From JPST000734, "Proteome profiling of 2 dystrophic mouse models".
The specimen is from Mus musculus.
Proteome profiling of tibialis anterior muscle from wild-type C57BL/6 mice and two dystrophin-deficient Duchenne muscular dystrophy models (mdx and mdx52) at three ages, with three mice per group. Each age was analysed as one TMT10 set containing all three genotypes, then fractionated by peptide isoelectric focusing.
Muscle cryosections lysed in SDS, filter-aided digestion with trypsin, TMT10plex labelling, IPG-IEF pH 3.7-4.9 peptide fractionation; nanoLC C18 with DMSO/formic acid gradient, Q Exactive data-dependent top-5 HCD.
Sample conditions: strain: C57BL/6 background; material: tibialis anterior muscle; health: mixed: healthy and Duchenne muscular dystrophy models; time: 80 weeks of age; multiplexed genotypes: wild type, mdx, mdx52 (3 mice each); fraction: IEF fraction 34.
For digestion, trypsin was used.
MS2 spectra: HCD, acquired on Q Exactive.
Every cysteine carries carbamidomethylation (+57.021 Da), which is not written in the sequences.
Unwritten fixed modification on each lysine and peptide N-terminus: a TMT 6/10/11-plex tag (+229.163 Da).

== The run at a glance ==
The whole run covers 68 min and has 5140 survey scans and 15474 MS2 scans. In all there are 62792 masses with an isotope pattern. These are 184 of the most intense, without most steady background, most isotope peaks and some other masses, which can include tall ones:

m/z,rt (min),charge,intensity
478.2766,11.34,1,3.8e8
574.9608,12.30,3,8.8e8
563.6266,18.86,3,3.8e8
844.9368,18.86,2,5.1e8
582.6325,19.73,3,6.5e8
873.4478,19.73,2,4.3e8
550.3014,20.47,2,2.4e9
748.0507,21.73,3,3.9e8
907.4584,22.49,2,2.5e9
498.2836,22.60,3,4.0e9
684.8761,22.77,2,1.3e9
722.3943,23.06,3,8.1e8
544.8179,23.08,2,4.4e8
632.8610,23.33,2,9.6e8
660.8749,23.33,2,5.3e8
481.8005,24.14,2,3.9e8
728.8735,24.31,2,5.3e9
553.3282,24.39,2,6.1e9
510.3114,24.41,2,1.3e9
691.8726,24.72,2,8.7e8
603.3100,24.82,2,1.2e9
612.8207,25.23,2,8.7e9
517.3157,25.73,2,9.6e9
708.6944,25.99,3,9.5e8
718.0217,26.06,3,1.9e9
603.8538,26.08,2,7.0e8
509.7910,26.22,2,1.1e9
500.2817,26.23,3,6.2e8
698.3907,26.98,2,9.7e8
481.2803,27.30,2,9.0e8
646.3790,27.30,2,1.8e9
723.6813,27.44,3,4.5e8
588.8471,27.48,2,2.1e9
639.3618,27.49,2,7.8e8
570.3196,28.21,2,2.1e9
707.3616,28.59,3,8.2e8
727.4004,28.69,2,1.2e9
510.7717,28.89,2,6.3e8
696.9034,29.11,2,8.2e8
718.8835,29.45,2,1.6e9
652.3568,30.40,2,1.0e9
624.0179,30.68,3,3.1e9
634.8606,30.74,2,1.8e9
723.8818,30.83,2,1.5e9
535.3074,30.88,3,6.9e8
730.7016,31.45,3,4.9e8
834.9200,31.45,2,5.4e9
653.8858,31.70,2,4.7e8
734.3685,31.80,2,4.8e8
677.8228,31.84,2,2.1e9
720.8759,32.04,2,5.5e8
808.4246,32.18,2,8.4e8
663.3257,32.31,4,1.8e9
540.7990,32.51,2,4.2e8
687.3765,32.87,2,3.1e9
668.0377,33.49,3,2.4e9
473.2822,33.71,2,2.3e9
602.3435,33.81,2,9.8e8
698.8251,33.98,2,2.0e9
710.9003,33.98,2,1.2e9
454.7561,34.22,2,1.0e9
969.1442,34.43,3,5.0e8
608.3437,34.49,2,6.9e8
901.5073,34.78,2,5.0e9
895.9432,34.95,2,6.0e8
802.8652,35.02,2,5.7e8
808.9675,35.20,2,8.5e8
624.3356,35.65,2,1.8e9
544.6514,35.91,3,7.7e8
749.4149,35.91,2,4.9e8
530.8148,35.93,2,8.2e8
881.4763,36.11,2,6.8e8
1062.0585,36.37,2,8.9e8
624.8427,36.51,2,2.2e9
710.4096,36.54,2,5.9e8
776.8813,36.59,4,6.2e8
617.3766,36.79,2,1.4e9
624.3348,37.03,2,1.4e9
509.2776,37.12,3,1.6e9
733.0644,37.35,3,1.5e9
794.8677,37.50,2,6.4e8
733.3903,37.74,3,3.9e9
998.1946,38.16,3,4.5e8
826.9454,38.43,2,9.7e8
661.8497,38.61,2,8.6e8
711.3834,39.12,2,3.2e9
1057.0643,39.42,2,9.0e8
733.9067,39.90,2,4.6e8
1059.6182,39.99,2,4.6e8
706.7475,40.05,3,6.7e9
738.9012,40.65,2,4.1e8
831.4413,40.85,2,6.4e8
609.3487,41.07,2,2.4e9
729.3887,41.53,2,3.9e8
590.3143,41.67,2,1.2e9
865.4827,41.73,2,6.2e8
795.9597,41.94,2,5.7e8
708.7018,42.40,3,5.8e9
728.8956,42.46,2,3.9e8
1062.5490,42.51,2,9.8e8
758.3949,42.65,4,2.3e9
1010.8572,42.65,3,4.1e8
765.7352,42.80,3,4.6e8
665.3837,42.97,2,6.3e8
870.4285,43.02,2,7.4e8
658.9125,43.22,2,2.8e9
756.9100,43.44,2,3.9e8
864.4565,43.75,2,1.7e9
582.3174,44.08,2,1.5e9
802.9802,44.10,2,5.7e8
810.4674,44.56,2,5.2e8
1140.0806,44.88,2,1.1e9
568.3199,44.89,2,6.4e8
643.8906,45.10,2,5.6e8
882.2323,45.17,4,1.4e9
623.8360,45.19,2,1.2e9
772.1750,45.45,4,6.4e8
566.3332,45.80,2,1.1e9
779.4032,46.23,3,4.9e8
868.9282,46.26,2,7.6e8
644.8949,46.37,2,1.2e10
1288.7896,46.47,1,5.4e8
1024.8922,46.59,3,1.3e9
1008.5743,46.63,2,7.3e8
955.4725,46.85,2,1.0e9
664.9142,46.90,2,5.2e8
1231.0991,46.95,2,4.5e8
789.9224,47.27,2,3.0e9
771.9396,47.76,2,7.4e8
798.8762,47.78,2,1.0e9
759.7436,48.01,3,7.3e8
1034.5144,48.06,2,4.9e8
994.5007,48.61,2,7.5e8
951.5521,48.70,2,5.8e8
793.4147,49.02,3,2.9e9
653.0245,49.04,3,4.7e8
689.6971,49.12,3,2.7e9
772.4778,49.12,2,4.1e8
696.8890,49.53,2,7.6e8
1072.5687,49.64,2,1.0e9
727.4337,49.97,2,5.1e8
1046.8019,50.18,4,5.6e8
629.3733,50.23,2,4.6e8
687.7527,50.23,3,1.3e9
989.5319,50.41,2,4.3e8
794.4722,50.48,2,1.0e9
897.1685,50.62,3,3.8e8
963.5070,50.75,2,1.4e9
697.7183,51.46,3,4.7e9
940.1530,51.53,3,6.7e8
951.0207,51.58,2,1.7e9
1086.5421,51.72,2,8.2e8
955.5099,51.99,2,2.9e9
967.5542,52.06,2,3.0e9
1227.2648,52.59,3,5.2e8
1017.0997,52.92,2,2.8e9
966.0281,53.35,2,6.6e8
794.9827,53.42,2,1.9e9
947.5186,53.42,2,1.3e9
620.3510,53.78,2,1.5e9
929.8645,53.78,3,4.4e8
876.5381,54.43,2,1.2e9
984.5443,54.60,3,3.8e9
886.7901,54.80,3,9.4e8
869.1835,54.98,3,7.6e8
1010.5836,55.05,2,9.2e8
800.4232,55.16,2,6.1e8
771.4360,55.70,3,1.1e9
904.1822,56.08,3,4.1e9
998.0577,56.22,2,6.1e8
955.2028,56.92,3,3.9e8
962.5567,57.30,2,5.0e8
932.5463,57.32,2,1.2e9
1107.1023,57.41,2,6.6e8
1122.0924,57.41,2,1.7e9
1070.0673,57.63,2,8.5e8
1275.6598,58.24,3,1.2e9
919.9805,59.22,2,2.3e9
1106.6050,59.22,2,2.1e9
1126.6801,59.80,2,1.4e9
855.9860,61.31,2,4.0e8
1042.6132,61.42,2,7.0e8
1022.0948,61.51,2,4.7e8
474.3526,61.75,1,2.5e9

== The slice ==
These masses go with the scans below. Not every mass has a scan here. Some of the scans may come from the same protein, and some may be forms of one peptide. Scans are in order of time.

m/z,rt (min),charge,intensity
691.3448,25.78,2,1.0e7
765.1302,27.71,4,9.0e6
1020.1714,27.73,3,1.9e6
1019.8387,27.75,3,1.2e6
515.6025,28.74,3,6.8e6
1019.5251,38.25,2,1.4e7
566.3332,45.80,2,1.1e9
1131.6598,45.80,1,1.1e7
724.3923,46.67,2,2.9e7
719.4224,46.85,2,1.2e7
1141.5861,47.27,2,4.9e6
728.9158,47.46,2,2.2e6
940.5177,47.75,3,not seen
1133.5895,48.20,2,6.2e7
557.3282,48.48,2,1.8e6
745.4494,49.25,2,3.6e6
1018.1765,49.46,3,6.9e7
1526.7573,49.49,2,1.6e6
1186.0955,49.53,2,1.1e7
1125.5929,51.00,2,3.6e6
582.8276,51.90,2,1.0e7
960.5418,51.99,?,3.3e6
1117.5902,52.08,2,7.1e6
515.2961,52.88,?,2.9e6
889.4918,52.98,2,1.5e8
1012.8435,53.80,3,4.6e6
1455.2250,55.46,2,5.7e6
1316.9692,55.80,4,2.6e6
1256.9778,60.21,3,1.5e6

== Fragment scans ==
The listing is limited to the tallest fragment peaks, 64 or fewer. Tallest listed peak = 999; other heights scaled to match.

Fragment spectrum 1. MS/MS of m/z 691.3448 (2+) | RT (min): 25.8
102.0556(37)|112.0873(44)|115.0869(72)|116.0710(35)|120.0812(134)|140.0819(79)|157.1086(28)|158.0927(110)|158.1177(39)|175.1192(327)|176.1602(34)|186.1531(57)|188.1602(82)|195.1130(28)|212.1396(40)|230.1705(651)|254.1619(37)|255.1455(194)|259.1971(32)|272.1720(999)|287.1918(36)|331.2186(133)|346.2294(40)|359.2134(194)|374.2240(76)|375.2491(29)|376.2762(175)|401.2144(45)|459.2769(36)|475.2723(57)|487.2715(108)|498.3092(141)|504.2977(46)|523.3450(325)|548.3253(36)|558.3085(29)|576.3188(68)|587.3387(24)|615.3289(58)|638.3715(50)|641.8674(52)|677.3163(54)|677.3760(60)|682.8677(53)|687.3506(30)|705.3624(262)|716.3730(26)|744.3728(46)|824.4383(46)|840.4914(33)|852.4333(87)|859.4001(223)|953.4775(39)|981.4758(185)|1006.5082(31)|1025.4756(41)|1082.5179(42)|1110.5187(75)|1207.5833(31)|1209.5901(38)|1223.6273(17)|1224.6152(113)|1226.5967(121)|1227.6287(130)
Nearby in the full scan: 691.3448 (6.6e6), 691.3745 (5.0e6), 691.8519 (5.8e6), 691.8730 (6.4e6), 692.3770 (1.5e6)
Peptide: GSTTEFEEPR (confidence 0.99)
Protein: Alpha-2-macroglobulin receptor-associated protein (Lrpap1, P55302)
What each peak is:
102.0556: imm(E)
112.0873: imm(R-17)
120.0812: imm(F)
157.1086: y1-18
158.0927: y1-17
175.1192: y1
230.1705: whole tag
254.1619: y2-18
255.1455: y2-17
259.1971: a1
272.1720: y2
287.1918: b1
346.2294: a2
374.2240: b2
401.2144: y3
475.2723: b3
548.3253: a4
558.3085: b4-18
576.3188: b4
687.3506: b5-18
705.3624: b5
824.4383: a6
852.4333: b6
953.4775: a7
981.4758: b7
1082.5179: a8
1110.5187: b8

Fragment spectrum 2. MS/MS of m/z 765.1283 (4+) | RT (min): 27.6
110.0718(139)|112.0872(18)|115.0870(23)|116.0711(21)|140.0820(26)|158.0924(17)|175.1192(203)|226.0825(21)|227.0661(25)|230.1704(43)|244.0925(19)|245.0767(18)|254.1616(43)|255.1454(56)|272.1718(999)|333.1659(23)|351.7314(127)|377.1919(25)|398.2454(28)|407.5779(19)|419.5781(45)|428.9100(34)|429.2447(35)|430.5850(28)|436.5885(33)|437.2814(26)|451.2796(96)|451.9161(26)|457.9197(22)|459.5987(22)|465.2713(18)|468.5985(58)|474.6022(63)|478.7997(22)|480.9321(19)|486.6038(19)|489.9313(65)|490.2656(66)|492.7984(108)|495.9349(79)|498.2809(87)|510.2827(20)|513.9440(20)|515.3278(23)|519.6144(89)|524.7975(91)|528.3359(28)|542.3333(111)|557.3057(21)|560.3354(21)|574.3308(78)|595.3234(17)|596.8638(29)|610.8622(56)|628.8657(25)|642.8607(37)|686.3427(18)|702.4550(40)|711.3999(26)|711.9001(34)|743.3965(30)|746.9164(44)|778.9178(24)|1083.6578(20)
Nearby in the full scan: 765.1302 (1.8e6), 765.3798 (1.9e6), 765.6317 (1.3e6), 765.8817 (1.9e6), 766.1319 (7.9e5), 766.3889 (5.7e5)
Peptide: KDAQM(ox)VHSNALNEDTQDELGDPR (confidence 0.99)
Protein: Alpha-2-macroglobulin receptor-associated protein (Lrpap1, P55302)
What each peak is:
110.0718: imm(H)
112.0872: imm(R-17)
158.0924: y1-17
175.1192: y1
226.0825: internal-NE-18
227.0661: internal-ED-18
230.1704: whole tag
244.0925: internal-NE
245.0767: internal-ED
254.1616: y2-18
255.1454: y2-17
272.1718: y2
351.7314: b2(2+)
428.9100: b7(3+)
429.2447: b7(3+) 13C
451.2796: b4(2+)
457.9197: b8(3+)
495.9349: b9(3+)
519.6144: b10(3+)
524.7975: b5(2+)
557.3057: y5
574.3308: b6(2+)
595.3234: b12(3+)
642.8607: b7(2+)
686.3427: y6
702.4550: b2
743.3965: b9(2+)
778.9178: b10(2+)
1083.6578: b6-64

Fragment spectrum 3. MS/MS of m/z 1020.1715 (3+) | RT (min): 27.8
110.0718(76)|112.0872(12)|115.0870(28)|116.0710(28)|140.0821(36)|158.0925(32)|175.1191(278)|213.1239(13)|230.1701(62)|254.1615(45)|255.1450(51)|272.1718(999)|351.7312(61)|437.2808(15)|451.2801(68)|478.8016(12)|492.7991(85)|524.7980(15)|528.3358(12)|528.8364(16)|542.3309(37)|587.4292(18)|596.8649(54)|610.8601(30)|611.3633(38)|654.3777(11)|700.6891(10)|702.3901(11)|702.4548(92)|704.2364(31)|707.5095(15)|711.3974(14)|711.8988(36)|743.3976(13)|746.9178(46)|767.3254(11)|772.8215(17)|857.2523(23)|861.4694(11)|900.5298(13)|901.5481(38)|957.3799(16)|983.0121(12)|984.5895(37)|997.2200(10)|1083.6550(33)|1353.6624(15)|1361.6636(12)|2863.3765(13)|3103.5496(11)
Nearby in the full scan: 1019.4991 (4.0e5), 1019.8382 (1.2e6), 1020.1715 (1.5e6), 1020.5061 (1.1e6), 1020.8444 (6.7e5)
Peptide: KDAQM(ox)VHSNALNEDTQDELGDPR as its M+1 isotope (confidence 0.90)
Protein: Alpha-2-macroglobulin receptor-associated protein (Lrpap1, P55302)
What each peak is:
110.0718: imm(H)
112.0872: imm(R-17)
158.0925: y1-17
175.1191: y1
230.1701: whole tag
254.1615: y2-18
255.1450: y2-17
272.1718: y2
351.7312: b2(2+)
451.2801: b4(2+)
524.7980: b5(2+)
587.4292: b1
702.4548: b2
743.3976: b9(2+)
901.5481: b4
984.5895: b5-64
1083.6550: b6-64

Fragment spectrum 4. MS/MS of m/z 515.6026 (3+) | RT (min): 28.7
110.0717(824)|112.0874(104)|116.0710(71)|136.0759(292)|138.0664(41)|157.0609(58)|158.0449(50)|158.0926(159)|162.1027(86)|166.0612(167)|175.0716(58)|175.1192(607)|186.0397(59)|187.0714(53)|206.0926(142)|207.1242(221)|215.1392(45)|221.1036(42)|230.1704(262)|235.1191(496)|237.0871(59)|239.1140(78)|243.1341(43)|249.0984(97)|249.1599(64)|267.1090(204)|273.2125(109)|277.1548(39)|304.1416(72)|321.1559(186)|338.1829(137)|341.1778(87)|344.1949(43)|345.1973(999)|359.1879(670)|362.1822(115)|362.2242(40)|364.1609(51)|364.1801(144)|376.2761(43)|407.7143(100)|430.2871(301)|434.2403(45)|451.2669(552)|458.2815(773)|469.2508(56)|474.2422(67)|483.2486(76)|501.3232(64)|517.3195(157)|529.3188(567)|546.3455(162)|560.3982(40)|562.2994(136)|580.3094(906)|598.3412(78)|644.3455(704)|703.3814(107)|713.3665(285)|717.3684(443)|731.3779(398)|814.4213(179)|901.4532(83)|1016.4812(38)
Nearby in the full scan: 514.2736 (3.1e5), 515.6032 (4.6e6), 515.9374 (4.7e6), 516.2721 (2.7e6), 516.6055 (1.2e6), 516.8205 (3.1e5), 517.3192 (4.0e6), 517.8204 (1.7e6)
Peptide: DIAN(deam)SPHELYR (confidence 0.99)
Protein: Collagen alpha-2(VI) chain (Col6a2, Q02788)
What each peak is:
110.0717: imm(H)
112.0874: imm(R-17)
136.0759: imm(Y)
158.0926: y1-17
175.1192: y1
187.0714: internal-AN(deam)
207.1242: internal-PH-28
215.1392: internal-EL-28
230.1704: whole tag
235.1191: internal-PH
239.1140: internal-HE-28
243.1341: internal-EL
249.0984: internal-HE-18
249.1599: internal-LY-28
267.1090: internal-HE
277.1548: internal-LY
321.1559: y2-17
338.1829: y2
345.1973: b1
359.1879: y5(2+)
364.1609: internal-PHE
407.7143: y6(2+)
430.2871: a2
434.2403: y3-17
451.2669: y3
458.2815: b2
474.2422: b7-18(2+)
483.2486: b7(2+)
501.3232: a3
529.3188: b3
562.2994: y4-18
580.3094: y4
644.3455: b4
703.3814: a5
713.3665: b5-18
717.3684: y5
731.3779: b5
814.4213: y6
901.4532: y7
1016.4812: y8

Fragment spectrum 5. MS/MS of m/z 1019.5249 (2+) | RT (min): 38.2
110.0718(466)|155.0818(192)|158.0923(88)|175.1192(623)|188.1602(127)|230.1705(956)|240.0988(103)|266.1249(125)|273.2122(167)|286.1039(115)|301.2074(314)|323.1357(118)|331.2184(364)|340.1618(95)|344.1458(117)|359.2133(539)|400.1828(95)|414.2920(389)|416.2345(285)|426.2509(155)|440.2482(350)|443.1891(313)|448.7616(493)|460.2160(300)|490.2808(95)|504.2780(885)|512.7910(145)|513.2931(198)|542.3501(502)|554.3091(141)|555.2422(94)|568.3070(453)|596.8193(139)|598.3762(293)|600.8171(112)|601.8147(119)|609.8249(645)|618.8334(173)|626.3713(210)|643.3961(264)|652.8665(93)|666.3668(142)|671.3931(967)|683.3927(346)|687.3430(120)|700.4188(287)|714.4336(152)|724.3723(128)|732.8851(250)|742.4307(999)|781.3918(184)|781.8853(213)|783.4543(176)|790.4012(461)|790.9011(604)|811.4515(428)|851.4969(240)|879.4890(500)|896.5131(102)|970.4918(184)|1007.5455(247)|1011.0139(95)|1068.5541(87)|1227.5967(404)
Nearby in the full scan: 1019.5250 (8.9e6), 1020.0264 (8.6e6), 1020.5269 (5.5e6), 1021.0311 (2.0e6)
Peptide: EGPLGQP(ox)GSP(ox)GLGGLP(ox)GDR (confidence 0.70)
Protein: Collagen alpha-2(IV) chain (Col4a2, P08122), if the peptide is right
What each peak is:
158.0923: y1-17
175.1192: y1
230.1705: whole tag
286.1039: internal-P(ox)GD
331.2184: a1
359.2133: b1
416.2345: b2
443.1891: y4-17
460.2160: y4
513.2931: b3
598.3762: a4
626.3713: b4
683.3927: b5
687.3430: y7
783.4543: a6
811.4515: b6
970.4918: y10
1011.0139: prec-17(2+)
1068.5541: b9
1227.5967: y13

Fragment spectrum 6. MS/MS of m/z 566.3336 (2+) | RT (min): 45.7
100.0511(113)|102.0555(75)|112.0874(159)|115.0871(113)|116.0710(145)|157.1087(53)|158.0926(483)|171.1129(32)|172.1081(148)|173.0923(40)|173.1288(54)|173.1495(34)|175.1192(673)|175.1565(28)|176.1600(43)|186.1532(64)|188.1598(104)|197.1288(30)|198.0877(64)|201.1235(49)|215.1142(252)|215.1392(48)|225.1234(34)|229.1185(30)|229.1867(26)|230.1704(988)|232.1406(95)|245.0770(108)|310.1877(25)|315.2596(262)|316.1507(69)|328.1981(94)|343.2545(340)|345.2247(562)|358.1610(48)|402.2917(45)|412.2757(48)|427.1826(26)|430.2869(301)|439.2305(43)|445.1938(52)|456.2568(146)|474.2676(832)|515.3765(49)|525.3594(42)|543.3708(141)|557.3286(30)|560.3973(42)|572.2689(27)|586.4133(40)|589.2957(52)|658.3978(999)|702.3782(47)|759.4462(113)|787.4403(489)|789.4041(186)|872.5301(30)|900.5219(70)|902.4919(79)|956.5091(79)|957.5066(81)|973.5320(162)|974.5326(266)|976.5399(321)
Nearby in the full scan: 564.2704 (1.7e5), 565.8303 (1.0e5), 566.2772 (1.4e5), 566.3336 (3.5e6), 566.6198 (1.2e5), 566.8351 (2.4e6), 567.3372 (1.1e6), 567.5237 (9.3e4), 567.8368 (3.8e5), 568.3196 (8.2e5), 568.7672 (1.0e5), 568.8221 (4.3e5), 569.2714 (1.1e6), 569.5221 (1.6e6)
Peptide: LSLDELGR (confidence 0.99)
Protein: Sodium/potassium-transporting ATPase subunit alpha-2 (Atp1a2, Q6PIE5)
What each peak is:
102.0555: imm(E)
112.0874: imm(R-17)
157.1087: y1-18
158.0926: y1-17
171.1129: internal-LG
173.1288: internal-SL-28
175.1192: y1
201.1235: internal-SL
215.1142: y2-17
229.1185: internal-LD
230.1704: whole tag
232.1406: y2
245.0770: internal-DE
315.2596: a1
316.1507: internal-SLD
328.1981: y3-17
343.2545: b1
345.2247: y3
358.1610: internal-LDE
402.2917: a2
412.2757: b2-18
430.2869: b2
445.1938: internal-SLDE
456.2568: y4-18
474.2676: y4
515.3765: a3
525.3594: b3-18
543.3708: b3
557.3286: prec-18(2+)
572.2689: y5-17
589.2957: y5
658.3978: b4
702.3782: y6
759.4462: a5
787.4403: b5
789.4041: y7
872.5301: a6
900.5219: b6

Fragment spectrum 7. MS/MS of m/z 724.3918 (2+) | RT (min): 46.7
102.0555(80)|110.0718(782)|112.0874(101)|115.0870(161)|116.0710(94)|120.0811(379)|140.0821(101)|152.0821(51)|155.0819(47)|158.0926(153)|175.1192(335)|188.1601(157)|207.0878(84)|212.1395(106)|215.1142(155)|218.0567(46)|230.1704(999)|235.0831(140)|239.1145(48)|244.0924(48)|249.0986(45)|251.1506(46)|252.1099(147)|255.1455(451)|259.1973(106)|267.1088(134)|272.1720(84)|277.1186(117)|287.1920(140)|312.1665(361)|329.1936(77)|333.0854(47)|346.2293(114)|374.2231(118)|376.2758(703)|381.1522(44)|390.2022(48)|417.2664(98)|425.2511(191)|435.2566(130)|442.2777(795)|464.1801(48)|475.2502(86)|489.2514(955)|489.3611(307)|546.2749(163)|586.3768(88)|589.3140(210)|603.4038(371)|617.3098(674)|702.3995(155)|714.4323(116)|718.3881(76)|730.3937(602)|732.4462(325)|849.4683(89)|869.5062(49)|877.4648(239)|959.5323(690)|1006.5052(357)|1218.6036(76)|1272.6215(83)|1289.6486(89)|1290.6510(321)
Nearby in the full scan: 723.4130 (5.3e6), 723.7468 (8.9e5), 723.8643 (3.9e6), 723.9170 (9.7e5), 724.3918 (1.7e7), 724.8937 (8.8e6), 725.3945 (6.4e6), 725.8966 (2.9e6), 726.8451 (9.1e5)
Peptide: GSDGAIFELGPR (confidence 0.99)
Protein: Protoporphyrinogen oxidase (Ppox, P51175)
What each peak is:
102.0555: imm(E)
112.0874: imm(R-17)
120.0811: imm(F)
155.0819: internal-GP
158.0926: y1-17
175.1192: y1
230.1704: whole tag
244.0924: internal-DGA
255.1455: y2-17
259.1973: a1
272.1720: y2
277.1186: internal-FE
287.1920: b1
312.1665: y3-17
329.1936: y3
346.2293: a2
374.2231: b2
390.2022: internal-IFE
425.2511: y4-17
442.2777: y4
489.2514: b3
546.2749: b4
589.3140: a5
617.3098: b5
702.3995: a6
718.3881: y6
730.3937: b6
849.4683: a7
877.4648: b7
959.5323: y9
1006.5052: b8

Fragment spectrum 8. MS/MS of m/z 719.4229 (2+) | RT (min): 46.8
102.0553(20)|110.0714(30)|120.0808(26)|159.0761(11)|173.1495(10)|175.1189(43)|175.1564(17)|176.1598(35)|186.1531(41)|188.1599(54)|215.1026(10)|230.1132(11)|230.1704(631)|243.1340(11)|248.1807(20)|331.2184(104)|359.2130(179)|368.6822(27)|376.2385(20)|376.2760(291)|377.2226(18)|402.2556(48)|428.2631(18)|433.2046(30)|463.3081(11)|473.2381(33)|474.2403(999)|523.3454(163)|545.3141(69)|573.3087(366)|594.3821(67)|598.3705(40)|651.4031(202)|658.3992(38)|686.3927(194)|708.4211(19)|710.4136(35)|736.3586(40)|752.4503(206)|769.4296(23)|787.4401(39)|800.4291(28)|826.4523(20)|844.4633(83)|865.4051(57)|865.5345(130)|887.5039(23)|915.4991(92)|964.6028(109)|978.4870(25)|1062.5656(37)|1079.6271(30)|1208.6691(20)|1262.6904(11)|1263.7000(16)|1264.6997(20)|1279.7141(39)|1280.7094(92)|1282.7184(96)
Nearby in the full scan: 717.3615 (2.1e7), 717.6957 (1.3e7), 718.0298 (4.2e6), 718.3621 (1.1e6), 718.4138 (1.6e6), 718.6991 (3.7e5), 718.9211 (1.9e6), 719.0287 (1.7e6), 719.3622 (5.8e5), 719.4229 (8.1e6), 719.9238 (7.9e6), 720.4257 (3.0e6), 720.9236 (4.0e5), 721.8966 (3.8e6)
Peptide: EDVITGAFK (confidence 0.99)
Protein: Myosin regulatory light chain 11 (Myl11, P97457)
What each peak is:
102.0553: imm(E)
120.0808: imm(F)
159.0761: internal-TG
215.1026: internal-DV
230.1132: internal-TGA
230.1704: whole tag
331.2184: a1
359.2130: b1
376.2760: y1
474.2403: b2
523.3454: y2
545.3141: a3
573.3087: b3
594.3821: y3
651.4031: y4
658.3992: a4
686.3927: b4
710.4136: prec-18(2+)
752.4503: y5
769.4296: b5-18
787.4401: b5
826.4523: b6-18
844.4633: b6
865.5345: y6
887.5039: a7
915.4991: b7
964.6028: y7
1062.5656: b8
1079.6271: y8

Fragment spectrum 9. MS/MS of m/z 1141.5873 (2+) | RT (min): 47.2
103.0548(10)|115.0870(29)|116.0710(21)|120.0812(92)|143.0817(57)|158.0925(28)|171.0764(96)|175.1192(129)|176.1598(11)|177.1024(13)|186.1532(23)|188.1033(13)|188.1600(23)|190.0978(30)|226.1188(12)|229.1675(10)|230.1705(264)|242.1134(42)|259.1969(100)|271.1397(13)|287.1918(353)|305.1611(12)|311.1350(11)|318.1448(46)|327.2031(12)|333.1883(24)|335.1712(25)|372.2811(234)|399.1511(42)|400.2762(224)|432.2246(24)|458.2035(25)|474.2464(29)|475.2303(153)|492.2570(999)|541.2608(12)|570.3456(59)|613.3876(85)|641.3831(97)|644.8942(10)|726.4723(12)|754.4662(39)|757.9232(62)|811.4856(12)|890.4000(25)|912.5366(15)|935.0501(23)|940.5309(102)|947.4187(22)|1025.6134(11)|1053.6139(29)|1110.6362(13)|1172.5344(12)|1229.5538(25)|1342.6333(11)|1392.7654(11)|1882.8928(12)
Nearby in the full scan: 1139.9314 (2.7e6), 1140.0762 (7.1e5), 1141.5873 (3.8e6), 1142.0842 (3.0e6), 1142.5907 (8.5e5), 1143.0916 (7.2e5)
Peptide: GLP(ox)GALGEIGPQGP(ox)P(ox)GDP(ox)GFR (confidence 0.75)
Protein: Collagen alpha-2(IV) chain (Col4a2, P08122), if the peptide is right
What each peak is:
120.0812: imm(F)
143.0817: internal-P(ox)G-28
158.0925: y1-17
171.0764: internal-P(ox)G
175.1192: y1
226.1188: internal-PQ
230.1705: whole tag
242.1134: internal-P(ox)GA
259.1969: a1
287.1918: b1
305.1611: y2-17
318.1448: internal-P(ox)GF
372.2811: a2
399.1511: internal-P(ox)P(ox)GD
400.2762: b2
474.2464: y4-18
475.2303: y4-17
492.2570: y4
541.2608: internal-P(ox)GALGE
570.3456: b4
613.3876: a5
641.3831: b5
726.4723: a6
754.4662: b6
811.4856: b7
890.4000: y8
912.5366: a8
940.5309: b8
947.4187: y9
1025.6134: a9
1053.6139: b9
1110.6362: b10
1172.5344: y11
1229.5538: y12
1342.6333: y13
1392.7654: b13
1882.8928: y19

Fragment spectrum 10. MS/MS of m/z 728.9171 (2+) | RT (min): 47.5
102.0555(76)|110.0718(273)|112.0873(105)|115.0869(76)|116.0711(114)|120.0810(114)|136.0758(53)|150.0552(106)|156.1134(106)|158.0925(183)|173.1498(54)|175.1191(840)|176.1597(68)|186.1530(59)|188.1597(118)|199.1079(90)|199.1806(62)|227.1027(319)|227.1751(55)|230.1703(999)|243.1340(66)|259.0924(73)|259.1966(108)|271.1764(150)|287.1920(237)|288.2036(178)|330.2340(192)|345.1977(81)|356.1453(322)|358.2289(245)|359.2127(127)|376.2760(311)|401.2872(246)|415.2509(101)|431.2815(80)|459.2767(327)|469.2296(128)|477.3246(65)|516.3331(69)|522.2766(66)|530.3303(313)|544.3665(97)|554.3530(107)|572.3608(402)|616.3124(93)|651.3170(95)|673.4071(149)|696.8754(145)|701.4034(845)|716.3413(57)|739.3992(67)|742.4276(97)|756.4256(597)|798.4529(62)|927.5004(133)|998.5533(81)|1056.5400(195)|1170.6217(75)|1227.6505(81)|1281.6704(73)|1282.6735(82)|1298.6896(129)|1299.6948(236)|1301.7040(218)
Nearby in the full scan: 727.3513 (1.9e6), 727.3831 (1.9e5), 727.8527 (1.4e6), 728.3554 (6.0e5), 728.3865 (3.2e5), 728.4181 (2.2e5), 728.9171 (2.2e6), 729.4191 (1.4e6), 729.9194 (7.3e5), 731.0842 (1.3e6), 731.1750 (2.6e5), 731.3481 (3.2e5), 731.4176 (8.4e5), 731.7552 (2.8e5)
Peptide: GATLEPEELLR (confidence 0.99)
Protein: Tapasin-related protein (Tapbpl, Q8VD31)
What each peak is:
102.0555: imm(E)
112.0873: imm(R-17)
158.0925: y1-17
175.1191: y1
199.1079: internal-EP-28
199.1806: internal-LL-28
227.1027: internal-EP
227.1751: internal-LL
230.1703: whole tag
243.1340: internal-LE
259.0924: internal-EE
259.1966: a1
271.1764: y2-17
287.1920: b1
288.2036: y2
330.2340: a2
356.1453: internal-EPE
358.2289: b2
401.2872: y3
431.2815: a3
459.2767: b3
469.2296: internal-LEPE
530.3303: y4
544.3665: a4
554.3530: b4-18
572.3608: b4
673.4071: a5
701.4034: b5
739.3992: y6-17
756.4256: y6
798.4529: b6
927.5004: b7
998.5533: y8
1056.5400: b8

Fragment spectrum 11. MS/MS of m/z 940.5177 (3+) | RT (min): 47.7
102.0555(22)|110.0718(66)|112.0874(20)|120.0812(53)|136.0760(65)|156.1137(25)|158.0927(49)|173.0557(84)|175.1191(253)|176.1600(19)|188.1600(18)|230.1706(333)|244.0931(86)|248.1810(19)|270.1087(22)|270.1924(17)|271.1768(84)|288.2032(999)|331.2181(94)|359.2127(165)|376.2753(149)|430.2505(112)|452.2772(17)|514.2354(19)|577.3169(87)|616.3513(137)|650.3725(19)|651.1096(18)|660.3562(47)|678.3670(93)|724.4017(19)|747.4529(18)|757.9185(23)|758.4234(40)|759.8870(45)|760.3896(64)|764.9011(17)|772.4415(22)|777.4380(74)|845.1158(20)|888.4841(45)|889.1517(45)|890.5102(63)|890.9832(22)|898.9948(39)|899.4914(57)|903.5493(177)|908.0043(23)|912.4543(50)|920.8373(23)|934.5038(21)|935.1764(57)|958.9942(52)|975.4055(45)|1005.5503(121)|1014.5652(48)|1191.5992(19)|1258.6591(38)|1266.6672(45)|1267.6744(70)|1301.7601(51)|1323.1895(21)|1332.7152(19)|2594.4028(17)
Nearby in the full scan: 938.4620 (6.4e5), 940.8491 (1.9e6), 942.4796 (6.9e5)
Peptide: EAFTVIDQNRDGIIDKE(me)DLR (confidence 0.75); alternatively EAFTVIDQNRDGIIDKED(me)LR (confidence 0.15)
Localization is not certain.
Protein: Myosin regulatory light chain 11 (Myl11, P97457)
What each peak is under the best match:
102.0555: imm(E)
112.0874: imm(R-17)
120.0812: imm(F)
158.0927: y1-17
173.0557: internal-DG
175.1191: y1
230.1706: whole tag
244.0931: internal-DQ
270.1924: y2-18
271.1768: y2-17
288.2032: y2
331.2181: a1
359.2127: b1
430.2505: b2
452.2772: y5(2+)
514.2354: internal-DQNR
577.3169: b3
616.3513: internal-DKE(me)
650.3725: a4
660.3562: b4-18
678.3670: b4
759.8870: b11(2+)
760.3896: b11(2+) 13C
777.4380: b5
890.5102: b6
898.9948: y13-18(2+)
899.4914: y13-17(2+)
903.5493: y5
908.0043: y13(2+)
934.5038: prec-18(3+)
958.9942: b15(2+)
1005.5503: b7
1266.6672: b18(2+)
1301.7601: y9
1323.1895: b19(2+)

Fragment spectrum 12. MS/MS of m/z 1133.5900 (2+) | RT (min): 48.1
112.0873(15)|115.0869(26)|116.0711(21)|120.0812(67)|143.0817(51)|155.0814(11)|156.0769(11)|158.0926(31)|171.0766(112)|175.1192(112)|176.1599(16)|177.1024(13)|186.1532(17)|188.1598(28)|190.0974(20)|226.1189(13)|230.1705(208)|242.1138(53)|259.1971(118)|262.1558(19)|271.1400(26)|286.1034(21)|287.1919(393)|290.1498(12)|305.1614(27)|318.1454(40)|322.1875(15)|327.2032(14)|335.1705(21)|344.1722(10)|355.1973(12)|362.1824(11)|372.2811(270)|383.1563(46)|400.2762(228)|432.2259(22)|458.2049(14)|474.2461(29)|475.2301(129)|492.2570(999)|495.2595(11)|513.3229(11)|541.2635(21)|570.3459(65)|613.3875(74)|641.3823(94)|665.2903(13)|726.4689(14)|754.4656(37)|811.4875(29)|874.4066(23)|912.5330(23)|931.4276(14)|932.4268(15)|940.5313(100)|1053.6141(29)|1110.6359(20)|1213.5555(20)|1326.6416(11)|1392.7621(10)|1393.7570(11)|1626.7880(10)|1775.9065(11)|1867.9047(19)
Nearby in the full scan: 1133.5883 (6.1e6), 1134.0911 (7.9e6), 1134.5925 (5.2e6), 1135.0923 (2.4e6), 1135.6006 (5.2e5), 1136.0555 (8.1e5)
Peptide: GLP(ox)GALGEIGPQGPP(ox)GDP(ox)GFR (confidence 0.70)
Protein: Collagen alpha-2(IV) chain (Col4a2, P08122), if the peptide is right
What each peak is:
112.0873: imm(R-17)
120.0812: imm(F)
143.0817: internal-P(ox)G-28
155.0814: internal-GP
158.0926: y1-17
171.0766: internal-P(ox)G
175.1192: y1
226.1189: internal-PQ
230.1705: whole tag
242.1138: internal-P(ox)GA
259.1971: a1
286.1034: internal-P(ox)GD
287.1919: b1
305.1614: y2-17
318.1454: internal-P(ox)GF
322.1875: y2
355.1973: internal-LP(ox)GA
362.1824: y3-17
372.2811: a2
383.1563: internal-PP(ox)GD
400.2762: b2
474.2461: y4-18
475.2301: y4-17
492.2570: y4
513.3229: b3
541.2635: internal-P(ox)GALGE
570.3459: b4
613.3875: a5
641.3823: b5
726.4689: a6
754.4656: b6
811.4875: b7
874.4066: y8
912.5330: a8
931.4276: y9
932.4268: y9 13C
940.5313: b8
1053.6141: b9
1110.6359: b10
1213.5555: y12
1326.6416: y13
1392.7621: b13
1393.7570: b13 13C

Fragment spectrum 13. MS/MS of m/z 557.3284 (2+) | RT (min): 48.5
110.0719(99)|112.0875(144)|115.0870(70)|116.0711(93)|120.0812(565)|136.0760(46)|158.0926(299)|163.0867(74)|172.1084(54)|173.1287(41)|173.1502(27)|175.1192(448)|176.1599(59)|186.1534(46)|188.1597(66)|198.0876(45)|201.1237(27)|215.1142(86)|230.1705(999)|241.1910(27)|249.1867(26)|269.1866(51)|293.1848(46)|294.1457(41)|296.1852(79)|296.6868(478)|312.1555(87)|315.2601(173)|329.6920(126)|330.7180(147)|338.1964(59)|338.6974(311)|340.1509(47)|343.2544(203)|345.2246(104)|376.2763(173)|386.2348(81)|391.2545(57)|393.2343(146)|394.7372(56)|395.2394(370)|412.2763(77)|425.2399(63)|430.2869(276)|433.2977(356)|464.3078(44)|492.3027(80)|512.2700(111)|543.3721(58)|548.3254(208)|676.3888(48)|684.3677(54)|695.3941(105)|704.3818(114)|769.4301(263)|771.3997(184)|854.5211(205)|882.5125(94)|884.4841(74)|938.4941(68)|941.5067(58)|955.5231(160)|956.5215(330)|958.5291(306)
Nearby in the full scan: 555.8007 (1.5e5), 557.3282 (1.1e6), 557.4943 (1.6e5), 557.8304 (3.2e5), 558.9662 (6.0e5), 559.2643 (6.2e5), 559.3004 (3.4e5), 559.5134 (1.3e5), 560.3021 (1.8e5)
Against scan 6, the neutral mass is about 18.01 Da lighter. Recurring here: that scan's b1, b2, b3, y1 and y3. Shifted by that mass: that scan's b5 to 769.4301, b6 to 882.5125, y6 to 684.3677, y7 to 771.3997.
Peptide: LSLD(-h2o)ELGR (confidence 0.75); alternatively LSLDE(-h2o)LGR (confidence 0.10)
Localization is not certain.
Protein: Sodium/potassium-transporting ATPase subunit alpha-2 (Atp1a2, Q6PIE5)
What each peak is under the best match:
112.0875: imm(R-17)
158.0926: y1-17
175.1192: y1
215.1142: y2-17
230.1705: whole tag
315.2601: a1
340.1509: internal-LD(-h2o)E
343.2544: b1
345.2246: y3
412.2763: b2-18
430.2869: b2
543.3721: b3
548.3254: prec-18(2+)
684.3677: y6
769.4301: b5
771.3997: y7
854.5211: a6
882.5125: b6

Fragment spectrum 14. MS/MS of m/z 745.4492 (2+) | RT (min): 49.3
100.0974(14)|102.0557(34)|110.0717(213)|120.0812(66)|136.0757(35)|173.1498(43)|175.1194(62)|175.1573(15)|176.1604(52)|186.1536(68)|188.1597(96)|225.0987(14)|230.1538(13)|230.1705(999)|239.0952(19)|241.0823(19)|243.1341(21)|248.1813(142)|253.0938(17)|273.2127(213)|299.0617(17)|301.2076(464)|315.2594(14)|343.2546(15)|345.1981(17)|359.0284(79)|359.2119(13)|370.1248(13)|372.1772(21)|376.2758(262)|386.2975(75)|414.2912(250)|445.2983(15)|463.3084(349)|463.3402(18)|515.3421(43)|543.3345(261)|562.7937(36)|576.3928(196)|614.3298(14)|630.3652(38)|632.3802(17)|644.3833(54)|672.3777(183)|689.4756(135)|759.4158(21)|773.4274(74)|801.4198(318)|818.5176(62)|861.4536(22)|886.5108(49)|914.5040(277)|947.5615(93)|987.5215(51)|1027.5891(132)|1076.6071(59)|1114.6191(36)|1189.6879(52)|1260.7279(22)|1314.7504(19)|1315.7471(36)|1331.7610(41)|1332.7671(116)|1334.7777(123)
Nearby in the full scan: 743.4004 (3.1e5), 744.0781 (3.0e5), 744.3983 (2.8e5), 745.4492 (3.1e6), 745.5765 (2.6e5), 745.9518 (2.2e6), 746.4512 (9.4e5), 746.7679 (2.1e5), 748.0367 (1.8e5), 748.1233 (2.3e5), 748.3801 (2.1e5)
Peptide: ALEEELLSK (confidence 0.99)
Protein: A-kinase anchor protein 9 (Akap9, Q70FJ1)
What each peak is:
102.0557: imm(E)
230.1705: whole tag
243.1341: internal-LE
273.2127: a1
301.2076: b1
372.1772: internal-LEE
376.2758: y1
386.2975: a2
414.2912: b2
445.2983: y2-18
463.3084: y2
515.3421: a3
543.3345: b3
576.3928: y3
644.3833: a4
672.3777: b4
689.4756: y4
773.4274: a5
801.4198: b5
818.5176: y5
886.5108: a6
914.5040: b6
947.5615: y6
1027.5891: b7
1076.6071: y7
1114.6191: b8
1189.6879: y8

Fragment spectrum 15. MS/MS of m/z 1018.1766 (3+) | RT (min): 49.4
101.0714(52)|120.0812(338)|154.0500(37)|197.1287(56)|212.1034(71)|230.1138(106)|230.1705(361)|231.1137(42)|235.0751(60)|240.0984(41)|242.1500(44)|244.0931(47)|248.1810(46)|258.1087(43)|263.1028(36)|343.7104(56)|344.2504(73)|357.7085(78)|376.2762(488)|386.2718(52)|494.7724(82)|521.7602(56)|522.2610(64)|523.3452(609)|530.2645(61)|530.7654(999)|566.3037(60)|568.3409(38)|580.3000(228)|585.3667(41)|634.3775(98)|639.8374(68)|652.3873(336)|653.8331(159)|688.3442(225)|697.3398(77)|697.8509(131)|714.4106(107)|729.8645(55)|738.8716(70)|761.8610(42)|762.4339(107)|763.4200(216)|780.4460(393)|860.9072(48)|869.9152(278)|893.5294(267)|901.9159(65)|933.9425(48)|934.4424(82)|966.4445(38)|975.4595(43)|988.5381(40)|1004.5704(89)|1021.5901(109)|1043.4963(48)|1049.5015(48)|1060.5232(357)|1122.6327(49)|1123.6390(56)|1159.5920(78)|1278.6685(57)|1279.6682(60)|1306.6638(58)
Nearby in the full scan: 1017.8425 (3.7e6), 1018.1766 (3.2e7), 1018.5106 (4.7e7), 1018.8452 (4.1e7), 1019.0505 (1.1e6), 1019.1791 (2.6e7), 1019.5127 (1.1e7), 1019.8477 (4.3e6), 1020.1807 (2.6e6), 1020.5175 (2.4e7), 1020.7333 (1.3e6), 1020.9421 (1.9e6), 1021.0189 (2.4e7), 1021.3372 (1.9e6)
Peptide: RAGAEGSSN(deam)VFSM(ox)FDQTQIQEFK (confidence 0.98)
Protein: Myosin regulatory light chain 11 (Myl11, P97457)
What each peak is:
101.0714: imm(Q)
120.0812: imm(F)
212.1034: internal-QT-18
230.1138: internal-QT
230.1705: whole tag
235.0751: internal-SM(ox)
240.0984: internal-QE-18
242.1500: internal-QI
244.0931: internal-DQ
258.1087: internal-QE
263.1028: internal-FD
357.7085: b5(2+)
376.2762: y1
386.2718: b1
521.7602: b9-18(2+)
522.2610: b9-18(2+) 13C
523.3452: y2
530.7654: b9(2+)
568.3409: b4-17
580.3000: b10(2+)
585.3667: b4
634.3775: y3-18
652.3873: y3
653.8331: b11(2+)
688.3442: b12-18(2+)
714.4106: b5
761.8610: b13-18(2+)
762.4339: y4-18
763.4200: y4-17
780.4460: y4
893.5294: y5
901.9159: b15(2+)
1004.5704: y6-17
1021.5901: y6
1043.4963: b9-17
1060.5232: b9
1122.6327: y7
1123.6390: y7 13C
1159.5920: b10
1278.6685: a11
1279.6682: a11 13C
1306.6638: b11

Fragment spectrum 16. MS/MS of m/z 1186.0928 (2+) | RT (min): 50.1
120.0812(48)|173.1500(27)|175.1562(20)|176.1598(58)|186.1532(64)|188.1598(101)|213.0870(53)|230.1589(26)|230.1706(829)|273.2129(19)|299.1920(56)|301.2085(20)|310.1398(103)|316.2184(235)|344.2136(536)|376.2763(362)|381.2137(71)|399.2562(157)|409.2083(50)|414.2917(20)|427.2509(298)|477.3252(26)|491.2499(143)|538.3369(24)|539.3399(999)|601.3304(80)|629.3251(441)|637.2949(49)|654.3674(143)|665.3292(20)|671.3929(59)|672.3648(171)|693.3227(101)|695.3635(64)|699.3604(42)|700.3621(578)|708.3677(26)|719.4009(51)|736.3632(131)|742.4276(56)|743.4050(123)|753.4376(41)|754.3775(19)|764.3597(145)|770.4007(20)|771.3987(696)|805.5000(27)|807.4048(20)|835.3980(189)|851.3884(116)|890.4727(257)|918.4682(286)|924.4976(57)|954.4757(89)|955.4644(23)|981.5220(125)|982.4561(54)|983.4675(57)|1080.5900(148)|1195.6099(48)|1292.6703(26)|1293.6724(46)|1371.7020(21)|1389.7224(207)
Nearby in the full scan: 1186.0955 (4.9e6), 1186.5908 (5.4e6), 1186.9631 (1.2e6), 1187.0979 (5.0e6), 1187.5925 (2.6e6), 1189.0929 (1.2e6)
Peptide: NM(ox)W(ox)AAFPPDVGGNVDYK (confidence 0.90)
Protein: Myosin regulatory light chain 11 (Myl11, P97457)
What each peak is:
120.0812: imm(F)
213.0870: internal-PD
230.1706: whole tag
310.1398: internal-PPD
316.2184: a1
344.2136: b1
376.2763: y1
409.2083: internal-PPDV
427.2509: b2-64
491.2499: b2
539.3399: y2
629.3251: b3-64
654.3674: y3
665.3292: a3
693.3227: b3
695.3635: y11(2+)
700.3621: b4-64
736.3632: a4
753.4376: y4
764.3597: b4
771.3987: b5-64
807.4048: a5
835.3980: b5
918.4682: b6-64
924.4976: y6
981.5220: y7
1080.5900: y8
1195.6099: y9
1292.6703: y10
1371.7020: y11-18
1389.7224: y11

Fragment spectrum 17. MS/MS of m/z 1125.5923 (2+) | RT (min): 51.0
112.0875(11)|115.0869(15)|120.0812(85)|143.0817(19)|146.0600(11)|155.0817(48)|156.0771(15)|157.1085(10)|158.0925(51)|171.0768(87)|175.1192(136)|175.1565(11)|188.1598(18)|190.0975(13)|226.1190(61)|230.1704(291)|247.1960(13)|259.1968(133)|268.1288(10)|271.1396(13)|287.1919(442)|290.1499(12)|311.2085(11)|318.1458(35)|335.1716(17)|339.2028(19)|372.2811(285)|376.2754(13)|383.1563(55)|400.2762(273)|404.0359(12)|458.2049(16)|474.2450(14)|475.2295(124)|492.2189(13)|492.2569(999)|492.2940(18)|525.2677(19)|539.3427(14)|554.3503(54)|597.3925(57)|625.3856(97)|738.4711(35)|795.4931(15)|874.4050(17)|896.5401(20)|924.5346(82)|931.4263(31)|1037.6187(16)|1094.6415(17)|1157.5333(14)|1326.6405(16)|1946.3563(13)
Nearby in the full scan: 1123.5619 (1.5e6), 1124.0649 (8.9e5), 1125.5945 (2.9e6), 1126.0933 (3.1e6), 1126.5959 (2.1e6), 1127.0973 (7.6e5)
Peptide: GLPGALGEIGPQGPP(ox)GDP(ox)GFR (confidence 0.70)
Protein: Collagen alpha-2(IV) chain (Col4a2, P08122), if the peptide is right
What each peak is:
112.0875: imm(R-17)
120.0812: imm(F)
143.0817: internal-P(ox)G-28
155.0817: internal-PG
157.1085: y1-18
158.0925: y1-17
171.0768: internal-P(ox)G
175.1192: y1
226.1190: internal-PQ
230.1704: whole tag
259.1968: a1
268.1288: internal-GPP(ox)
287.1919: b1
318.1458: internal-P(ox)GF
339.2028: internal-LPGA
372.2811: a2
383.1563: internal-PP(ox)GD
400.2762: b2
474.2450: y4-18
475.2295: y4-17
492.2569: y4
525.2677: internal-PGALGE
554.3503: b4
597.3925: a5
625.3856: b5
738.4711: b6
795.4931: b7
874.4050: y8
896.5401: a8
924.5346: b8
931.4263: y9
1037.6187: b9
1094.6415: b10
1326.6405: y13

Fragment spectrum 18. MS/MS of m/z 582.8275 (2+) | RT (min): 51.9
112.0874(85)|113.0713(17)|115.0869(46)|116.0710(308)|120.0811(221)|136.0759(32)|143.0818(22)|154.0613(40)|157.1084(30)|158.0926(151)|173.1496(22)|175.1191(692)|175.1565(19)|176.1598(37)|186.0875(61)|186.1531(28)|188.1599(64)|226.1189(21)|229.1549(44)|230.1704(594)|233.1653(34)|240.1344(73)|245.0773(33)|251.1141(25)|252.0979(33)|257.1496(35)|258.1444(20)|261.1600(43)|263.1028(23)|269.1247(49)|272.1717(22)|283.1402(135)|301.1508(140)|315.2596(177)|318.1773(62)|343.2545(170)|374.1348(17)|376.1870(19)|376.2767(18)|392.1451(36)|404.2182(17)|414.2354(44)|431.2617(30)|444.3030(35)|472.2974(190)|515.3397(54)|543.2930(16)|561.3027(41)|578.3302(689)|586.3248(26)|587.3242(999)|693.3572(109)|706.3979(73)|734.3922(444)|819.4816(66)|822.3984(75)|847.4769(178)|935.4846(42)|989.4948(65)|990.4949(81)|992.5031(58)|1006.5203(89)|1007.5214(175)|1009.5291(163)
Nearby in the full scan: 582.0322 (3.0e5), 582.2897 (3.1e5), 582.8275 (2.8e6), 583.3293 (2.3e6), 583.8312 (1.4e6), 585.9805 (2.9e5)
Peptide: IEDFLE(me)R (confidence 0.90)
Protein: Small ribosomal subunit protein uS4 (Rps9, Q6ZWN5)
What each peak is:
112.0874: imm(R-17)
120.0811: imm(F)
157.1084: y1-18
158.0926: y1-17
175.1191: y1
229.1549: internal-LE(me)-28
230.1704: whole tag
233.1653: internal-FL-28
245.0773: internal-ED
257.1496: internal-LE(me)
261.1600: internal-FL
263.1028: internal-DF
301.1508: y2-17
315.2596: a1
318.1773: y2
343.2545: b1
374.1348: internal-EDF-18
376.1870: internal-DFL
392.1451: internal-EDF
404.2182: internal-FLE(me)
414.2354: y3-17
431.2617: y3
444.3030: a2
472.2974: b2
561.3027: y4-17
578.3302: y4
587.3242: b3
693.3572: y5
706.3979: a4
734.3922: b4
819.4816: a5
822.3984: y6
847.4769: b5

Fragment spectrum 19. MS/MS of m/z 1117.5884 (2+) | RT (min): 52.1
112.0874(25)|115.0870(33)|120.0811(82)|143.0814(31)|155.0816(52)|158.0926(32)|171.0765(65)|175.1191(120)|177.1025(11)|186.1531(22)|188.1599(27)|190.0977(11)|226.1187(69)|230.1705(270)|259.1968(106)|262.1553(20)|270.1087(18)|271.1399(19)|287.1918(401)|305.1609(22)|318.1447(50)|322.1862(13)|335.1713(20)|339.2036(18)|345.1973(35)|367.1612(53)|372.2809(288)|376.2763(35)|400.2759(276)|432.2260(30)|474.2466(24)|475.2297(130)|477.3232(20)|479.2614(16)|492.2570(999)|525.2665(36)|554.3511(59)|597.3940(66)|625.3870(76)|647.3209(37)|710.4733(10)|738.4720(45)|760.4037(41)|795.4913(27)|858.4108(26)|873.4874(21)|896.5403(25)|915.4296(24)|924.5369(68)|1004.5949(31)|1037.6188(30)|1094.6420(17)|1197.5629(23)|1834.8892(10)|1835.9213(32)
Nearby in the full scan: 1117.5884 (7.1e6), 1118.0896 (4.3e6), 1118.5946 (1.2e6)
Peptide: GLPGALGEIGPQGPPGDP(ox)GFR (confidence 0.75)
Protein: Collagen alpha-2(IV) chain (Col4a2, P08122), if the peptide is right
What each peak is:
112.0874: imm(R-17)
120.0811: imm(F)
143.0814: internal-P(ox)G-28
155.0816: internal-PG
158.0926: y1-17
171.0765: internal-P(ox)G
175.1191: y1
226.1187: internal-PQ
230.1705: whole tag
259.1968: a1
270.1087: internal-PGD
287.1918: b1
305.1609: y2-17
318.1447: internal-P(ox)GF
322.1862: y2
339.2036: internal-LPGA
367.1612: internal-PPGD
372.2809: a2
400.2759: b2
474.2466: y4-18
475.2297: y4-17
492.2570: y4
525.2665: internal-PGALGE
554.3511: b4
597.3940: a5
625.3870: b5
647.3209: y13-17(2+)
710.4733: a6
738.4720: b6
795.4913: b7
858.4108: y8
896.5403: a8
915.4296: y9
924.5369: b8
1037.6188: b9
1094.6420: b10
1197.5629: y12

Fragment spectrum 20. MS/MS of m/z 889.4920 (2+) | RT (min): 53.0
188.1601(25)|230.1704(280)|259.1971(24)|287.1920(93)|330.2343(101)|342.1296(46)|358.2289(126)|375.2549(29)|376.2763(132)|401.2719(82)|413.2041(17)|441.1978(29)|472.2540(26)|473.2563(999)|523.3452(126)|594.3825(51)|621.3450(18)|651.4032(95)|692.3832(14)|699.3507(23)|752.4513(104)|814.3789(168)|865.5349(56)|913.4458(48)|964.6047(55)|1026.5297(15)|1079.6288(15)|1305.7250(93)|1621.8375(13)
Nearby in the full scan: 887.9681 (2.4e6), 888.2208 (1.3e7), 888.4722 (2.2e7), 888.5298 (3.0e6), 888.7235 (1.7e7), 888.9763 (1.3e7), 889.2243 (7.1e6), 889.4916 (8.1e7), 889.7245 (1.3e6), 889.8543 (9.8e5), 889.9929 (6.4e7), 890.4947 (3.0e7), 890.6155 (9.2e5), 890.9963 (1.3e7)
Compared with scan 8, the neutral mass is about 340.14 Da heavier. Shared peaks include scan 8's y1, y2, y3, y4, y5, y6, y7 and y8. Moved by the same mass: scan 8's b1 to 699.3507 (b5 here), b2 to 814.3789 (b6 here), b3 to 913.4458 (b7 here), b4 to 1026.5297 (b8 here).
Peptide: GADPEDVITGAFK (confidence 0.99)
Protein: Myosin regulatory light chain 11 (Myl11, P97457)
What each peak is:
230.1704: whole tag
259.1971: a1
287.1920: b1
330.2343: a2
342.1296: internal-DPE
358.2289: b2
376.2763: y1
441.1978: internal-PEDV
473.2563: b3
523.3452: y2
594.3825: y3
651.4032: y4
699.3507: b5
752.4513: y5
814.3789: b6
865.5349: y6
913.4458: b7
964.6047: y7
1026.5297: b8
1079.6288: y8
1305.7250: y10

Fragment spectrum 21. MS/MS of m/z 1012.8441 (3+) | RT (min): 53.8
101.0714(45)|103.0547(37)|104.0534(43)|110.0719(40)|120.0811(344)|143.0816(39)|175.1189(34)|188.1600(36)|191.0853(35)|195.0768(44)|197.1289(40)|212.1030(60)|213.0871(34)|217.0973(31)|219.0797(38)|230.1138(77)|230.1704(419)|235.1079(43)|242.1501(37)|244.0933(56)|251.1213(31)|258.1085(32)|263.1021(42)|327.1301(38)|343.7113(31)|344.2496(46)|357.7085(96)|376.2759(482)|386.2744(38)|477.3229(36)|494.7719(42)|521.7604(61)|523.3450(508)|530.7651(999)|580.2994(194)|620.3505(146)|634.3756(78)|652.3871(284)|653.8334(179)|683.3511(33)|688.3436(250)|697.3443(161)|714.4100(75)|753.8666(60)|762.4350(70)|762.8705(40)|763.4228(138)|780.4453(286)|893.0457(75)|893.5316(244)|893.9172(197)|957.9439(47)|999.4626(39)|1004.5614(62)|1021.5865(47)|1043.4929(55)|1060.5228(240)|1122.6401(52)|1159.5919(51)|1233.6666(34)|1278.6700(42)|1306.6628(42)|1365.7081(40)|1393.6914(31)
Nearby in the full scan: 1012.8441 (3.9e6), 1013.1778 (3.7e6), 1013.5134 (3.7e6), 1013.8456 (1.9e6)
Against scan 15, the neutral mass is about 16.00 Da lighter. The peaks in common include scan 15's b11(2+), y1, y2, y3, y4, y5, y6 and y7. Shifted by that mass, divided by the ion's charge: scan 15's b15(2+) to 893.9172.
Peptide: RAGAEGSSN(deam)VFSMFDQTQIQEFK (confidence 0.98)
Protein: Myosin regulatory light chain 11 (Myl11, P97457)
What each peak is:
101.0714: imm(Q)
104.0534: imm(M)
120.0811: imm(F)
191.0853: internal-SM-28
212.1030: internal-QT-18
217.0973: internal-FS-18
219.0797: internal-SM
230.1138: internal-QT
230.1704: whole tag
235.1079: internal-FS
242.1501: internal-QI
244.0933: internal-DQ
258.1085: internal-QE
263.1021: internal-FD
357.7085: b5(2+)
376.2759: y1
386.2744: b1
521.7604: b9-18(2+)
523.3450: y2
530.7651: b9(2+)
580.2994: b10(2+)
634.3756: y3-18
652.3871: y3
653.8334: b11(2+)
688.3436: b12-18(2+)
697.3443: b12(2+)
714.4100: b5
753.8666: b13-18(2+)
762.4350: y4-18
762.8705: b13(2+)
763.4228: y4-17
780.4453: y4
893.5316: y5
893.9172: b15(2+)
957.9439: b16(2+)
999.4626: b17-18(2+)
1004.5614: y6-17
1021.5865: y6
1043.4929: b9-17
1060.5228: b9
1122.6401: y7
1159.5919: b10
1233.6666: y8-17
1278.6700: a11
1306.6628: b11
1393.6914: b12

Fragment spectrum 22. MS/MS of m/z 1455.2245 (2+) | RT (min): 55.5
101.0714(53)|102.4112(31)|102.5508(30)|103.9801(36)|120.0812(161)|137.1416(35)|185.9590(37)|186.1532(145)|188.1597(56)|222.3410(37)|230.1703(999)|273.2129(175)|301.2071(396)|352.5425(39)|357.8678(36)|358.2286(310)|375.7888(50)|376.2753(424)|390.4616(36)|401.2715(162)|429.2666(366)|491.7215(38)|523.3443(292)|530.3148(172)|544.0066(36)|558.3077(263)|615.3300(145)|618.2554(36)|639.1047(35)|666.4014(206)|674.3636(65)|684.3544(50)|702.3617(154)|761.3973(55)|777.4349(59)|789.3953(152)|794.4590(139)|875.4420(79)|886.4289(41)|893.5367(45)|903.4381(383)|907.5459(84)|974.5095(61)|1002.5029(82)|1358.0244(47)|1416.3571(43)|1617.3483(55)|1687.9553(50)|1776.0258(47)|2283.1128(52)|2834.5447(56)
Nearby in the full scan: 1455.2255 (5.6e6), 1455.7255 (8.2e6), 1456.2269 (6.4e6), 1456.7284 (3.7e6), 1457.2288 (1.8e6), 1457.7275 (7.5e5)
Peptide: AGAEGSSNVFSM(ox)FDQTQIQE(me)FK (confidence 0.90)
Protein: Myosin regulatory light chain 11 (Myl11, P97457)
What each peak is:
101.0714: imm(Q)
120.0812: imm(F)
230.1703: whole tag
273.2129: a1
301.2071: b1
358.2286: b2
376.2753: y1
401.2715: a3
429.2666: b3
523.3443: y2
530.3148: a4
558.3077: b4
615.3300: b5
666.4014: y3
674.3636: a6
684.3544: b6-18
702.3617: b6
761.3973: a7
777.4349: y4-17
789.3953: b7
794.4590: y4
875.4420: a8
903.4381: b8
907.5459: y5
974.5095: a9
1002.5029: b9

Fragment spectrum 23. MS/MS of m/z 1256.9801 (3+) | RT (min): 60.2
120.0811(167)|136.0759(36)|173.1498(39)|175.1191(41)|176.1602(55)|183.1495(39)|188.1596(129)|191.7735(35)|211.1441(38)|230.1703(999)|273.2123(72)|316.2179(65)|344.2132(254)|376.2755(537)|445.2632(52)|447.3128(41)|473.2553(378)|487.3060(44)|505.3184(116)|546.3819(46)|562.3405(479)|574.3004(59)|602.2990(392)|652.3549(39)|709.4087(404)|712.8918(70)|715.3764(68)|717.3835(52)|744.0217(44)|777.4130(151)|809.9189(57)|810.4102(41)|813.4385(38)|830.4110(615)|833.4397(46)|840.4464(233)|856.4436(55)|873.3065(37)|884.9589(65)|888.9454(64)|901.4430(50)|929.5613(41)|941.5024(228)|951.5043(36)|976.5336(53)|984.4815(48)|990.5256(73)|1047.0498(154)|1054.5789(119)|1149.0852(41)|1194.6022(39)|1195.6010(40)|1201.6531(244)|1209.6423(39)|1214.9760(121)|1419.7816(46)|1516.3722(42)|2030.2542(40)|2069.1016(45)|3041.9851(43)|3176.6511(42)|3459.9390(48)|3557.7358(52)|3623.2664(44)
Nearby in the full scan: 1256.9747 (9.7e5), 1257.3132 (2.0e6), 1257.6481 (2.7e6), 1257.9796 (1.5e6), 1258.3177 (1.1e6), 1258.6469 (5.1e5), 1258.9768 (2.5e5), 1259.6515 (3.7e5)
Peptide: NEELDAM(ox)M(ox)KEASGPINFTVFLTMFGEK (confidence 0.99)
Protein: Myosin regulatory light chain 11 (Myl11, P97457)
What each peak is:
120.0811: imm(F)
183.1495: internal-PI-28
211.1441: internal-PI
230.1703: whole tag
316.2179: a1
344.2132: b1
376.2755: y1
445.2632: a2
473.2553: b2
487.3060: y2-18
505.3184: y2
562.3405: y3
574.3004: a3
602.2990: b3
709.4087: y4
715.3764: b4
830.4110: b5
840.4464: y5
901.4430: b6
941.5024: y6
984.4815: b7-64
1054.5789: y7
1201.6531: y8

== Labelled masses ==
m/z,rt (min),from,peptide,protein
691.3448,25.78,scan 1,GSTTEFEEPR,Lrpap1
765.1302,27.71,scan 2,KDAQM(ox)VHSNALNEDTQDELGDPR,Lrpap1
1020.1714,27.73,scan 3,KDAQM(ox)VHSNALNEDTQDELGDPR as its M+1 isotope,Lrpap1
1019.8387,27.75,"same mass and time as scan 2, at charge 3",KDAQM(ox)VHSNALNEDTQDELGDPR,Lrpap1
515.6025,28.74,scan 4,DIAN(deam)SPHELYR,Col6a2
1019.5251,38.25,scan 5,EGPLGQP(ox)GSP(ox)GLGGLP(ox)GDR (uncertain),"Col4a2, if the peptide is right"
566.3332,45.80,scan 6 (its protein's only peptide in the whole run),LSLDELGR,Atp1a2 (rests on one peptide)
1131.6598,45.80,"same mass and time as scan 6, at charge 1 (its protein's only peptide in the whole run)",LSLDELGR,Atp1a2 (rests on one peptide)
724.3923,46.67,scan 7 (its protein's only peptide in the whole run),GSDGAIFELGPR,Ppox (rests on one peptide)
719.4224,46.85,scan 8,EDVITGAFK,Myl11
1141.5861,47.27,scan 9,GLP(ox)GALGEIGPQGP(ox)P(ox)GDP(ox)GFR (uncertain),"Col4a2, if the peptide is right"
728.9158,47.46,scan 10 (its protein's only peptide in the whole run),GATLEPEELLR,Tapbpl (rests on one peptide)
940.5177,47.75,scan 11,EAFTVIDQNRDGIIDKE(me)DLR (site uncertain),Myl11
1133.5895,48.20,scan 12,GLP(ox)GALGEIGPQGPP(ox)GDP(ox)GFR (uncertain),"Col4a2, if the peptide is right"
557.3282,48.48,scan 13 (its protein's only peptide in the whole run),LSLD(-h2o)ELGR (site uncertain),Atp1a2 (rests on one peptide)
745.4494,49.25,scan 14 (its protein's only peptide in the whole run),ALEEELLSK,Akap9 (rests on one peptide)
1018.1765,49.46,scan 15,RAGAEGSSN(deam)VFSM(ox)FDQTQIQEFK,Myl11
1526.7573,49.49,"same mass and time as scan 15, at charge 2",RAGAEGSSN(deam)VFSM(ox)FDQTQIQEFK,Myl11
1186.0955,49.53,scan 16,NM(ox)W(ox)AAFPPDVGGNVDYK,Myl11
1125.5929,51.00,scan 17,GLPGALGEIGPQGPP(ox)GDP(ox)GFR (uncertain),"Col4a2, if the peptide is right"
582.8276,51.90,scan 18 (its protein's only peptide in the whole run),IEDFLE(me)R,Rps9 (rests on one peptide)
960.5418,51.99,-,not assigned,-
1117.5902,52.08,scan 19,GLPGALGEIGPQGPPGDP(ox)GFR (uncertain),"Col4a2, if the peptide is right"
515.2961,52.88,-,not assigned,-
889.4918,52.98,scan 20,GADPEDVITGAFK,Myl11
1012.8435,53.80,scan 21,RAGAEGSSN(deam)VFSMFDQTQIQEFK,Myl11
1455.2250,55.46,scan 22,AGAEGSSNVFSM(ox)FDQTQIQE(me)FK,Myl11
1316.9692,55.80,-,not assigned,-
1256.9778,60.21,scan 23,NEELDAM(ox)M(ox)KEASGPINFTVFLTMFGEK,Myl11

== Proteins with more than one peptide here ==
- Scans 1, 2 and 3: 2 peptides of Alpha-2-macroglobulin receptor-associated protein (Lrpap1, P55302). These scans cover residues 131-153 and 250-259 of its 360 residues.
- Scans 8, 11, 15, 16, 20, 21, 22 and 23: 7 peptides of Myosin regulatory light chain 11 (Myl11, P97457). These scans cover residues 9-51, 64-90, 93-105 and 138-154 of its 169 residues.